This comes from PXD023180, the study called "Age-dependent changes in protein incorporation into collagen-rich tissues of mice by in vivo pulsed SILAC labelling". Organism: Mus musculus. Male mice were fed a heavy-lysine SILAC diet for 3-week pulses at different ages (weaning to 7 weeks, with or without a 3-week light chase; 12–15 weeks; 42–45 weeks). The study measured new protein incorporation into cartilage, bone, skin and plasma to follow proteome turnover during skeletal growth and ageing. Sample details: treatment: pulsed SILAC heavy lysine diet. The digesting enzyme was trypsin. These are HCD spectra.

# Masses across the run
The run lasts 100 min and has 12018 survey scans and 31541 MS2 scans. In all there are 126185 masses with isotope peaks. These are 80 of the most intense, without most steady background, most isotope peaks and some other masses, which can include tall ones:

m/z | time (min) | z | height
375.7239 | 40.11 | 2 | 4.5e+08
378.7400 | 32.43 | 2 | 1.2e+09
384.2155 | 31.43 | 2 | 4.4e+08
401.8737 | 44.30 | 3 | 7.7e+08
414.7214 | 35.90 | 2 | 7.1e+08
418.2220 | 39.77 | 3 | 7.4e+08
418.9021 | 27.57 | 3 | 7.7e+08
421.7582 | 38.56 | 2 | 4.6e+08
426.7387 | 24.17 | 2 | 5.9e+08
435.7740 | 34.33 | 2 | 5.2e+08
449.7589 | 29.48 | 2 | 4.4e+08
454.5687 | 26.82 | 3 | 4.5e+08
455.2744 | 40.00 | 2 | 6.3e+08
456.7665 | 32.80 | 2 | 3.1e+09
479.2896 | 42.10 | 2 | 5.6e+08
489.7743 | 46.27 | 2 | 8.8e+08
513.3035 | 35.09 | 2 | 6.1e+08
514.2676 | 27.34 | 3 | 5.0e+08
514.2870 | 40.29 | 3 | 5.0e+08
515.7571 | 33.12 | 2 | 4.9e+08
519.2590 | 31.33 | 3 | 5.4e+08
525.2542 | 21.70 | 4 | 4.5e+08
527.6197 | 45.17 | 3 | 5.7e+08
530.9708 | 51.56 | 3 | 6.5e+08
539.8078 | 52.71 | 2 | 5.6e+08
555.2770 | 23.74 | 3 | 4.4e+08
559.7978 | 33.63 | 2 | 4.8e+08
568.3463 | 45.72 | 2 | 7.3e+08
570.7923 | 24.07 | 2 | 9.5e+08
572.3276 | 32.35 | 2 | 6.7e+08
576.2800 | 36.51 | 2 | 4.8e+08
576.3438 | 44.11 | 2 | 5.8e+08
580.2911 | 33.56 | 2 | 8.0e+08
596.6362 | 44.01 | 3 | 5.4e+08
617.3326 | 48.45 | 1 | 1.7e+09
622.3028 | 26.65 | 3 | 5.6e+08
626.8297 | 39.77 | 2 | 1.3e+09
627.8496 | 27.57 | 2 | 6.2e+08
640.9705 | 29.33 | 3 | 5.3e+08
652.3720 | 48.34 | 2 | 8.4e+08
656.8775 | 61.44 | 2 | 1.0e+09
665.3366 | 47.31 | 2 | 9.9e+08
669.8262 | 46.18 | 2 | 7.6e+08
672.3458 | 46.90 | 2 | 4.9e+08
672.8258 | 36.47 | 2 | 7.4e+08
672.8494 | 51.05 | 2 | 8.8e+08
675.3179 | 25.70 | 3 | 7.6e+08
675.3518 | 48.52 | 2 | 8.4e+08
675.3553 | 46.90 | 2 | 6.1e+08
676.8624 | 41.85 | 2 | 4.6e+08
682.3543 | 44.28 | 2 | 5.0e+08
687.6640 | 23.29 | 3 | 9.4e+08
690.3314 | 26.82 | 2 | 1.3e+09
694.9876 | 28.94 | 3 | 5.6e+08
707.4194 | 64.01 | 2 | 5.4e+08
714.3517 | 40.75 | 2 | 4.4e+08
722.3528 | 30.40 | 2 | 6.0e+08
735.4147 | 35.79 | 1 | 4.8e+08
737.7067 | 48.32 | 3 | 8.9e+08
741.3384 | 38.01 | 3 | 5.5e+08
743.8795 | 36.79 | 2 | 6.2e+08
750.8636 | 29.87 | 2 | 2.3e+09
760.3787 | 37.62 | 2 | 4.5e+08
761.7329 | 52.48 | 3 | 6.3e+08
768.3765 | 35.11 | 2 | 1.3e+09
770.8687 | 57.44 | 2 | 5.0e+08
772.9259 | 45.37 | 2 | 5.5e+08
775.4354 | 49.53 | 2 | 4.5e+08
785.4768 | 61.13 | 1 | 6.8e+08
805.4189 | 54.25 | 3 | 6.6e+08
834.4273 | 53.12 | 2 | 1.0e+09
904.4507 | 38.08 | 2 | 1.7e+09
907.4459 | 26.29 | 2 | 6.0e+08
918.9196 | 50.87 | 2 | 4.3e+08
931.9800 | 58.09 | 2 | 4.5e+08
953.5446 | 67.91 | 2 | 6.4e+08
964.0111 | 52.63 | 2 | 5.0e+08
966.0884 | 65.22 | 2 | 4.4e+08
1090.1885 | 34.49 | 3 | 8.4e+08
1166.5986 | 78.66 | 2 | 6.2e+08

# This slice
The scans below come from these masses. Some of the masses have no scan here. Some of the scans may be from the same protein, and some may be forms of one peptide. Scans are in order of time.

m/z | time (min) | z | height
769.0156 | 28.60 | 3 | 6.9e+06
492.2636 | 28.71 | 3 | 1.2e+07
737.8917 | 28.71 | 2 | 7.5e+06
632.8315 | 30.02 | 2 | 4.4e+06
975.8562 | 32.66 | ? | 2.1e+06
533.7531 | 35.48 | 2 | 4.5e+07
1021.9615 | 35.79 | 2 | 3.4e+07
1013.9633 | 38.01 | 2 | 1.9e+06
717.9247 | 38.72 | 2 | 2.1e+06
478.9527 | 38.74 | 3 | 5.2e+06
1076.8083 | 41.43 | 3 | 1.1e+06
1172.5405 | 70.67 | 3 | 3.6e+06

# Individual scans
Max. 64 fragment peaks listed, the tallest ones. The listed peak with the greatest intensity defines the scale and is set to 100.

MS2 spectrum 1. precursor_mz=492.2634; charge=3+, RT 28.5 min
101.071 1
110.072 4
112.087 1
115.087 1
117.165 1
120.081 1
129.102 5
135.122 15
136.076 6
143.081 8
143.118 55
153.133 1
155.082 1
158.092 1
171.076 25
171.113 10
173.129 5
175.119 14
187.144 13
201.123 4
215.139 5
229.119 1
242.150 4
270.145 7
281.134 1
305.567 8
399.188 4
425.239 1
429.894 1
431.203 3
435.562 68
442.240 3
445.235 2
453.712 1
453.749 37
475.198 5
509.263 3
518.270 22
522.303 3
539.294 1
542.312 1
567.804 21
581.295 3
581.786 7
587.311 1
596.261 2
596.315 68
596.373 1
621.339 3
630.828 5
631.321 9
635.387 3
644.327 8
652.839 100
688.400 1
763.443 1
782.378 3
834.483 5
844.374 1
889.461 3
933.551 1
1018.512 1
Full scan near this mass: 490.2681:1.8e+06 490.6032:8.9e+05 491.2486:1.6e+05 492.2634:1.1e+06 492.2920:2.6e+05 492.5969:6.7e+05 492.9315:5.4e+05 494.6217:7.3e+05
Plausible peptides:
#1 GLP[Oxidation]GVEGPRGPP[Oxidation]GPR (fair, 70%)
Protein: Collagen alpha-1(IX) chain (Col9a1, Q05722), if the peptide is right
Interpreted peaks: y1 (175.119); y4 (442.240); y5 (539.294); y6 (596.315); y8++ (425.239); y9++ (453.749); y10++ (518.270); y11++ (567.804); y13++ (652.839); y13+++ (435.562); b2 (171.113); y1-NH3 (158.092); y9-NH3 (889.461); y9-NH3++ (445.235); y10-NH3 (1018.512); y10-H2O++ (509.263); y12-H2O++ (587.311); y13-NH3++ (644.327); a2 (143.118); int(P[Oxidation]G-CO) (143.081); int(GP) (155.082); int(P[Oxidation]G) (171.076); int(VE-CO) (201.123); int(VE) (229.119); int(P[Oxidation]GV) (270.145); int(P[Oxidation]GVE) (399.188); Imm-R-NH3 (112.087)

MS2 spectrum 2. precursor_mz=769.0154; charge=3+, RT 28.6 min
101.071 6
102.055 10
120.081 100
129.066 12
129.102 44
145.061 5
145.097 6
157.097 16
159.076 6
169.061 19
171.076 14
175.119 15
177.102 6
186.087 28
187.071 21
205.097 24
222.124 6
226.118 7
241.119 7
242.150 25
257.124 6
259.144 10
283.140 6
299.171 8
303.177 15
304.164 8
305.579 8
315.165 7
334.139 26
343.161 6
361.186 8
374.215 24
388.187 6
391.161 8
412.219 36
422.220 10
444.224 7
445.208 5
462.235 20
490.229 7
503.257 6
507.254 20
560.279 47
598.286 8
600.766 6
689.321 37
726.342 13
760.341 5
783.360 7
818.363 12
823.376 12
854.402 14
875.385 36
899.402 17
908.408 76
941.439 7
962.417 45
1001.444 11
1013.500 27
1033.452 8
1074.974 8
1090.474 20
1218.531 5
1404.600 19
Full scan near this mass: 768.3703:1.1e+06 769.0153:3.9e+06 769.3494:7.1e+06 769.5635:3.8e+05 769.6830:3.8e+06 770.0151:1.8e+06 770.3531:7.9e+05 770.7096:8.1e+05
Plausible peptides:
#1 GVFGEP[Oxidation]GP[Oxidation]KGEQGASGEEGEAGAR (fair, 75%)
Protein: Collagen alpha-1(IX) chain (Col9a1, Q05722), if the peptide is right
Interpreted peaks: y1 (175.119); y3 (303.177); y4 (374.215); y5 (503.257); y6 (560.279); y7 (689.321); y8 (818.363); y9 (875.385); y10 (962.417); y11 (1033.452); y12 (1090.474); y13 (1218.531); y15 (1404.600); y17++ (823.376); y19++ (908.408); y21++ (1001.444); y22++ (1074.974); b2 (157.097); b3 (304.164); b4 (361.186); b5 (490.229); y13-H2O++ (600.766); y19-H2O++ (899.402); b10-NH3 (941.439); a2 (129.102); a5 (462.235); int(GA) (129.066); int(SG) (145.061); int(AS) (159.076); int(GE-H2O) (169.061); int(P[Oxidation]G) (171.076); int(FG-CO) (177.102); int(QG) (186.087); int(GE) (187.071); int(FG) (205.097); int(P[Oxidation]K) (242.150); int(QGA) (257.124); int(GP[Oxidation]K) (299.171); int(KGE) (315.165); int(FGE) (334.139); int(P[Oxidation]GP[Oxidation]K) (412.219); int(P[Oxidation]GP[Oxidation]KGE) (598.286); Imm-Q (101.071); Imm-E (102.055); Imm-F (120.081)

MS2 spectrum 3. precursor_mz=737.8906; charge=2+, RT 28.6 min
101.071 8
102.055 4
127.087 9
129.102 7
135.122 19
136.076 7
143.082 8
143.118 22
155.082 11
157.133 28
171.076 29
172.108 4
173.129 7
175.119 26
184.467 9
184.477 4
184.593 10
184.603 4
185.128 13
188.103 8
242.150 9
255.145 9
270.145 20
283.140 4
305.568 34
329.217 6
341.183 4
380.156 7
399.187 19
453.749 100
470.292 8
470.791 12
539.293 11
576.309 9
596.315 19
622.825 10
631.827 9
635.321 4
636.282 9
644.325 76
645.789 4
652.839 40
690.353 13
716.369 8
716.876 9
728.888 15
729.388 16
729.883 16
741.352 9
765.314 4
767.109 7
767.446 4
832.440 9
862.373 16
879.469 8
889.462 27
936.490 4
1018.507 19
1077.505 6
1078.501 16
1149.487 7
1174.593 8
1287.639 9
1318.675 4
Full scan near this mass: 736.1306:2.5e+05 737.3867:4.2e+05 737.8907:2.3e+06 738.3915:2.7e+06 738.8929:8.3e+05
Plausible peptides:
#1 GLP[Oxidation]GVEGPRGPP[Oxidation]GPR (speculative, 35%)
Protein: Collagen alpha-1(IX) chain (Col9a1, Q05722), if the peptide is right
Interpreted peaks: y1 (175.119); y5 (539.293); y6 (596.315); y9++ (453.749); y13++ (652.839); b4 (341.183); b9 (879.469); b10 (936.490); y2-NH3 (255.145); y8-NH3 (832.440); y9-NH3 (889.462); y10-NH3 (1018.507); y12-NH3 (1174.593); y13-NH3 (1287.639); y13-NH3++ (644.325); a2 (143.118); prec-H2O++ (728.888); int(GP-CO) (127.087); int(P[Oxidation]G-CO) (143.082); int(GP) (155.082); int(P[Oxidation]G) (171.076); int(P[Oxidation]GV) (270.145); int(P[Oxidation]GVE) (399.187); Imm-E (102.055); prec-H2O++ M+1 (729.388); prec-H2O++ M+2 (729.883)

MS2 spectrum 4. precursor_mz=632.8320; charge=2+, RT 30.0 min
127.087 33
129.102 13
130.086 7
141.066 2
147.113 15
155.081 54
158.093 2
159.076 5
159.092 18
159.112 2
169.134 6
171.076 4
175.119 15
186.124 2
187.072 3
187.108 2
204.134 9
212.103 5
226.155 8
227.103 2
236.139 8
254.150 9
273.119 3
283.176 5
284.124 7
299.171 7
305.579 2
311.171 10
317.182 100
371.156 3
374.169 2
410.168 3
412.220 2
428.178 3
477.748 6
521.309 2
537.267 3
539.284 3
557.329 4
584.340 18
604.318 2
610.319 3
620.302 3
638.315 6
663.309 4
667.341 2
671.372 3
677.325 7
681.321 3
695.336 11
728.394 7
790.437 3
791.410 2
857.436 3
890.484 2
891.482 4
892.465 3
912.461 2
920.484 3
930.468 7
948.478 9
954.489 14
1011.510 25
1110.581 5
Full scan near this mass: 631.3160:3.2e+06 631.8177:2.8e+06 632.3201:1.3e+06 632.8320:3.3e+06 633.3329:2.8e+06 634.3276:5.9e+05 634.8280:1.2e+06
Plausible peptides:
#1 GPVGPEGSPGIP[Oxidation]GK (good, 90%)
Protein: Collagen alpha-1(IX) chain (Col9a1, Q05722)
Interpreted peaks: y1 (147.113); y2 (204.134); y3 (317.182); y6 (584.340); y7 (671.372); y8 (728.394); y9 (857.436); y10 (954.489); y10++ (477.748); y11 (1011.510); y12 (1110.581); y13++ (604.318); b2 (155.081); b3 (254.150); b4 (311.171); b6 (537.267); b8 (681.321); b11 (948.478); y1-H2O (129.102); y1-NH3 (130.086); y2-H2O (186.124); y2-NH3 (187.108); y3-H2O (299.171); b3-H2O (236.139); b8-H2O (663.309); b11-H2O (930.468); a2 (127.087); a3 (226.155); a4 (283.176); a11 (920.484); int(EG-CO) (159.076); int(P[Oxidation]G) (171.076); int(EG) (187.072); int(PE) (227.103); int(GPE) (284.124); int(PEGS) (371.156)

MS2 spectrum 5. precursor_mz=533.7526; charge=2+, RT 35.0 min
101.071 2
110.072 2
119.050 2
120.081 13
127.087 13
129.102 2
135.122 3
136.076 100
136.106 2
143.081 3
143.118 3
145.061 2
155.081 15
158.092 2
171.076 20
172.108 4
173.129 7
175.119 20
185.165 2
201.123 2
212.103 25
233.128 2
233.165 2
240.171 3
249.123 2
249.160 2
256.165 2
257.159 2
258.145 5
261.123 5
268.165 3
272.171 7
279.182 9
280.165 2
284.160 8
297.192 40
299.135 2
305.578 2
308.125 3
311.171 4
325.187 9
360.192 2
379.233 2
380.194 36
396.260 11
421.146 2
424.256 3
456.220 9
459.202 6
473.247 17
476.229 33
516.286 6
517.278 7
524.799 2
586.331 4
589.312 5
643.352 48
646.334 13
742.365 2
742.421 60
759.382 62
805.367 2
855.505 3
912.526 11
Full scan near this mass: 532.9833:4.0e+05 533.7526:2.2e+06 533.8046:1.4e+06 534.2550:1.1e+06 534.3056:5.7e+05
Plausible peptides:
#1 SGYP[Oxidation]GLP[Oxidation]GMR (fair, 70%)
#2 SGYP[Oxidation]GLPGM[Oxidation]R (speculative, 5%)
Localization is not certain.
Protein: Collagen alpha-1(IX) chain (Col9a1, Q05722), if the peptide is right
Interpreted peaks, assuming the first: y1 (175.119); y4 (476.229); y5 (589.312); y6 (646.334); y7 (759.382); y7++ (380.194); b2 (145.061); b3 (308.125); y1-NH3 (158.092); y4-NH3 (459.202); int(P[Oxidation]G-CO) (143.081); int(P[Oxidation]G) (171.076); int(P[Oxidation]GL) (284.160); Imm-Y (136.076)

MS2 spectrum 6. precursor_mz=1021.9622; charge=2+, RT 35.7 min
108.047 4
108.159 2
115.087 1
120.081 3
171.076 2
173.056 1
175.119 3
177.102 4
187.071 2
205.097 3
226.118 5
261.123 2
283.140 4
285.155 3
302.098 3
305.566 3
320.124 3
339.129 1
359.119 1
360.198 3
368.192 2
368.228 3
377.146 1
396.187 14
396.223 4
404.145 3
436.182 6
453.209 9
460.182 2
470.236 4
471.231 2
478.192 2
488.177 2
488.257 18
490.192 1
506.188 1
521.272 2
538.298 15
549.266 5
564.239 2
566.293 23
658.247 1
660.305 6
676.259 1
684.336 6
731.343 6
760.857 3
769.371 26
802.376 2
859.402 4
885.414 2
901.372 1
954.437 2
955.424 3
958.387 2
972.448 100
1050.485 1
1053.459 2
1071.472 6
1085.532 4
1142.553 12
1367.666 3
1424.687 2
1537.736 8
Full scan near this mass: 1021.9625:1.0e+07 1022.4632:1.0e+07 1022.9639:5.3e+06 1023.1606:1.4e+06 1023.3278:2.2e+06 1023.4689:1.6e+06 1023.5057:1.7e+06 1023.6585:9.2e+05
Plausible peptides:
#1 GFDGEP[Oxidation]GPQGIP[Oxidation]GAAGDQGQR (good, 90%)
Protein: Collagen alpha-1(IX) chain (Col9a1, Q05722)
Interpreted peaks: y1 (175.119); y3 (360.198); y4 (488.257); y6 (660.305); y7 (731.343); y8 (802.376); y9 (859.402); y10 (972.448); y11 (1085.532); y12 (1142.553); y14 (1367.666); y14++ (684.336); y15 (1424.687); y16 (1537.736); y16++ (769.371); b2 (205.097); b3 (320.124); b4 (377.146); b5 (506.188); b7 (676.259); b9 (901.372); b10 (958.387); b11 (1071.472); y4-NH3 (471.231); y10-H2O (954.437); y10-NH3 (955.424); y16-NH3++ (760.857); b5-H2O (488.177); b7-H2O (658.247); b11-H2O (1053.459); a2 (177.102); a5 (478.192); int(P[Oxidation]G) (171.076); int(DG) (173.056); int(GE) (187.071); int(PQ) (226.118); int(GPQ) (283.140); int(DGE) (302.098); int(P[Oxidation]GPQ) (396.187); int(PQGI) (396.223); int(P[Oxidation]GPQG) (453.209); int(P[Oxidation]GPQGI) (566.293); Imm-F (120.081)

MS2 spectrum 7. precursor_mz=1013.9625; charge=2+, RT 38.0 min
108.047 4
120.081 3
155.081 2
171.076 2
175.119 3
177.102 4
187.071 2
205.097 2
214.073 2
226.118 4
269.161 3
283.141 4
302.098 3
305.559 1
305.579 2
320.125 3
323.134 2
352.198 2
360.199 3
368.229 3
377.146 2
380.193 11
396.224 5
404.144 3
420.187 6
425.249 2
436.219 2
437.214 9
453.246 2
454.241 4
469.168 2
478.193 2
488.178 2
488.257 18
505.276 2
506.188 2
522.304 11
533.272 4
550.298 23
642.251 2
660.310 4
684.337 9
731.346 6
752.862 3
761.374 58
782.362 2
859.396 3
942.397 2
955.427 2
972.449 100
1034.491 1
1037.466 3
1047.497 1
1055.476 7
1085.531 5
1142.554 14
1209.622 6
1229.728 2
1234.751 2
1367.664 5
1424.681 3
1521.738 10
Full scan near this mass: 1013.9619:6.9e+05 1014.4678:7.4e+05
Against scan 6, this peptide measures about 16.00 Da lighter. Shared peaks include scan 6's y4, y6, y7, y9, y10, y11, y12 and y14++. Moved by the same mass, divided by the ion's charge: scan 6's b10 to 942.397, b11 to 1055.476, y16 to 1521.738, y16++ to 761.374.
Plausible peptides:
#1 GFDGEPGPQGIP[Oxidation]GAAGDQGQR (good, 90%)
Protein: Collagen alpha-1(IX) chain (Col9a1, Q05722)
Interpreted peaks: y1 (175.119); y3 (360.199); y4 (488.257); y6 (660.310); y7 (731.346); y9 (859.396); y10 (972.449); y11 (1085.531); y12 (1142.554); y14++ (684.337); y16 (1521.738); y16++ (761.374); b2 (205.097); b3 (320.125); b4 (377.146); b5 (506.188); b10 (942.397); b11 (1055.476); y10-NH3 (955.427); y16-NH3++ (752.862); b5-H2O (488.178); b7-H2O (642.251); b11-H2O (1037.466); a2 (177.102); a5 (478.193); int(PG) (155.081); int(P[Oxidation]G) (171.076); int(GE) (187.071); int(PQ) (226.118); int(GPQ) (283.141); int(DGE) (302.098); int(PGPQ) (380.193); int(PQGI) (396.224); int(PGPQG) (437.214); int(PGPQGI) (550.298); Imm-F (120.081)

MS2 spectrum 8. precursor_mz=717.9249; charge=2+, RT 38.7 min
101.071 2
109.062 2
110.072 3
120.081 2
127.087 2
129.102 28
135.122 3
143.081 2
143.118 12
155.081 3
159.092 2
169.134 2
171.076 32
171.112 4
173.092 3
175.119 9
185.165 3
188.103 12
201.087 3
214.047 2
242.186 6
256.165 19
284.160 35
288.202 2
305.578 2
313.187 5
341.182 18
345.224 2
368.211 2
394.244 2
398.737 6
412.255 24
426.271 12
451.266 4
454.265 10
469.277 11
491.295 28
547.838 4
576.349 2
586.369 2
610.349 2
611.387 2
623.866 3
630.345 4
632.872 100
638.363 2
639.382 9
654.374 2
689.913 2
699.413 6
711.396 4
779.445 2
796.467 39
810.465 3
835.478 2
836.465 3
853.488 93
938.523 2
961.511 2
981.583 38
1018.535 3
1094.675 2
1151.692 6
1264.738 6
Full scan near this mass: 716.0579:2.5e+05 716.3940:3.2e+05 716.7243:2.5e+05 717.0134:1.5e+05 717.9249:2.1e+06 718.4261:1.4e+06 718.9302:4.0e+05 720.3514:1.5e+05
Plausible peptides:
#1 GLP[Oxidation]GIKGPP[Oxidation]GALGLR (fair, 75%)
Protein: Collagen alpha-1(IX) chain (Col9a1, Q05722), if the peptide is right
Interpreted peaks: y1 (175.119); y2 (288.202); y3 (345.224); y6 (586.369); y7 (699.413); y8 (796.467); y8++ (398.737); y9 (853.488); y10 (981.583); y10++ (491.295); y11 (1094.675); y11++ (547.838); y12 (1151.692); y12++ (576.349); y13 (1264.738); y13++ (632.872); b2 (171.112); b3 (284.160); b4 (341.182); b5 (454.265); b7 (639.382); y8-NH3 (779.445); y9-NH3 (836.465); a2 (143.118); a3 (256.165); a4 (313.187); a5 (426.271); a7 (611.387); int(GP-CO) (127.087); int(P[Oxidation]G-CO) (143.081); int(GP) (155.081); int(P[Oxidation]G) (171.076); int(IK) (242.186); int(P[Oxidation]GIK) (412.255); int(P[Oxidation]GIKG) (469.277)

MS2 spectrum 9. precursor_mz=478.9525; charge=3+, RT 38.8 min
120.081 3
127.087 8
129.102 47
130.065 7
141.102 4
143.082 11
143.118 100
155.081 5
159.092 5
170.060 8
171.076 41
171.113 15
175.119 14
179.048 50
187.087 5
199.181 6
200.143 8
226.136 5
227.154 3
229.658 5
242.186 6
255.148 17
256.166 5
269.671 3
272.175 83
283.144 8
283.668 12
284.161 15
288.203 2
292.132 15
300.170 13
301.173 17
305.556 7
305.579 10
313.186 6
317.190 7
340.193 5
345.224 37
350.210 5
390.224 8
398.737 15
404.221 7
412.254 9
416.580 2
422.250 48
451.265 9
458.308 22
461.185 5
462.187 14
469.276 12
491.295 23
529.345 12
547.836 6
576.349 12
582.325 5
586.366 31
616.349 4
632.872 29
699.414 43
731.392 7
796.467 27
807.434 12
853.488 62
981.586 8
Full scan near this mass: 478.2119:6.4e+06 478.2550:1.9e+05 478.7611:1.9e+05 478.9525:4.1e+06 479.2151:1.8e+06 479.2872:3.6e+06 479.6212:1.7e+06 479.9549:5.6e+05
Plausible peptides:
#1 GLP[Oxidation]GIKGPP[Oxidation]GALGLR (good, 90%)
Protein: Collagen alpha-1(IX) chain (Col9a1, Q05722)
Interpreted peaks: y1 (175.119); y2 (288.203); y3 (345.224); y4 (458.308); y4++ (229.658); y5 (529.345); y6 (586.366); y7 (699.414); y7++ (350.210); y8 (796.467); y8++ (398.737); y9 (853.488); y10 (981.586); y10++ (491.295); y11++ (547.836); y12++ (576.349); y13++ (632.872); y13+++ (422.250); b2 (171.113); b3 (284.161); y8-NH3++ (390.224); a2 (143.118); a3 (256.166); int(GP-CO) (127.087); int(P[Oxidation]G-CO) (143.082); int(GP) (155.081); int(P[Oxidation]G) (171.076); int(IK) (242.186); int(P[Oxidation]GIK) (412.254); int(P[Oxidation]GIKG) (469.276)

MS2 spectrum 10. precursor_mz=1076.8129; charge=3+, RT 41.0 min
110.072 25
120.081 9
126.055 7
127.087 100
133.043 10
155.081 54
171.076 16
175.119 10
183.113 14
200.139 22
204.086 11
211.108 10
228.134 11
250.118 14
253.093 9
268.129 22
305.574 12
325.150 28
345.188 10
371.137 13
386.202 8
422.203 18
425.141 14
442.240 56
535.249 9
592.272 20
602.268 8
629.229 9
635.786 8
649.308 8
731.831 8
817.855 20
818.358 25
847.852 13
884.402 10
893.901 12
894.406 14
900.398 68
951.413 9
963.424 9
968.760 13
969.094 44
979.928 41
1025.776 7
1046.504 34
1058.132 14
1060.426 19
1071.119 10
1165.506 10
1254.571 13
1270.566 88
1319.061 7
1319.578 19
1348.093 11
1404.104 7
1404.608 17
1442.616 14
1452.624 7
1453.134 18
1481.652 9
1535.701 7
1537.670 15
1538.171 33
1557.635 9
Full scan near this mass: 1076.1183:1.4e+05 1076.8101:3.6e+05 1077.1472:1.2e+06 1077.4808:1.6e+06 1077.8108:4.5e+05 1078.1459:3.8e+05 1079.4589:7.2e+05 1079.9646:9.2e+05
Plausible peptides:
#1 GPP[Oxidation]GPP[Oxidation]GP[Oxidation]P[Oxidation]GPSGTIGFHDGDPLC[Carbamidomethyl]PNSC[Carbamidomethyl]PP[Oxidation]GR (speculative, 35%)
#2 GPP[Oxidation]GPP[Oxidation]GPP[Oxidation]GP[Oxidation]SGTIGFHDGDPLC[Carbamidomethyl]PNSC[Carbamidomethyl]PP[Oxidation]GR (speculative, 35%)
Localization is not certain.
Protein: Collagen alpha-1(IX) chain (Col9a1, Q05722), if the peptide is right
Interpreted peaks, assuming the first: y1 (175.119); y3 (345.188); y4 (442.240); y5 (602.268); y8 (900.398); y9 (1060.426); y11 (1270.566); y11++ (635.786); y13 (1442.616); y14 (1557.635); y15++ (847.852); y27++ (1404.104); y28++ (1452.624); y30++ (1537.670); b2 (155.081); b3 (268.129); b4 (325.150); b5 (422.203); b6 (535.249); b7 (592.272); b19++ (893.901); b21++ (979.928); b3-H2O (250.118); a2 (127.087); int(P[Oxidation]G) (171.076); int(PP[Oxidation]-CO) (183.113); int(PP[Oxidation]) (211.108); int(HD) (253.093); int(C[Carbamidomethyl]PP[Oxidation]) (371.137); int(HDGD) (425.141); Imm-H (110.072); Imm-F (120.081); Imm-C(cam) (133.043); b19++ M+1 (894.406); y27++ M+1 (1404.608); y28++ M+1 (1453.134); y30++ M+1 (1538.171)

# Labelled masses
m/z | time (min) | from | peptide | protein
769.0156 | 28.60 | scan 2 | GVFGEP[Oxidation]GP[Oxidation]KGEQGASGEEGEAGAR (uncertain) | Col9a1, if the peptide is right
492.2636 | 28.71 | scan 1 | GLP[Oxidation]GVEGPRGPP[Oxidation]GPR (uncertain) | Col9a1, if the peptide is right
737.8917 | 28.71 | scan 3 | GLP[Oxidation]GVEGPRGPP[Oxidation]GPR (only a guess) | Col9a1, if the peptide is right
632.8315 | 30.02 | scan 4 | GPVGPEGSPGIP[Oxidation]GK | Col9a1
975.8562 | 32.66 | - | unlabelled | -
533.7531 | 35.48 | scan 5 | SGYP[Oxidation]GLP[Oxidation]GMR (uncertain) | Col9a1, if the peptide is right
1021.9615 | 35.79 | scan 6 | GFDGEP[Oxidation]GPQGIP[Oxidation]GAAGDQGQR | Col9a1
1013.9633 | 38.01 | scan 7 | GFDGEPGPQGIP[Oxidation]GAAGDQGQR | Col9a1
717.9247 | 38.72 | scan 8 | GLP[Oxidation]GIKGPP[Oxidation]GALGLR (uncertain) | Col9a1, if the peptide is right
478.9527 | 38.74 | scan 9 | GLP[Oxidation]GIKGPP[Oxidation]GALGLR | Col9a1
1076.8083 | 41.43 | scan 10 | GPP[Oxidation]GPP[Oxidation]GP[Oxidation]P[Oxidation]GPSGTIGFHDGDPLC[Carbamidomethyl]PNSC[Carbamidomethyl]PP[Oxidation]GR (only a guess) | Col9a1, if the peptide is right
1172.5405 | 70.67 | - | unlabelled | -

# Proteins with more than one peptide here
- Scans 4, 6, 7 and 9: 3 peptides of Collagen alpha-1(IX) chain (Col9a1, Q05722). These scans cover residues 487-507, 628-641 and 817-831 of its 921 residues. Scans 1, 2, 3, 5, 8 and 10 may belong here too.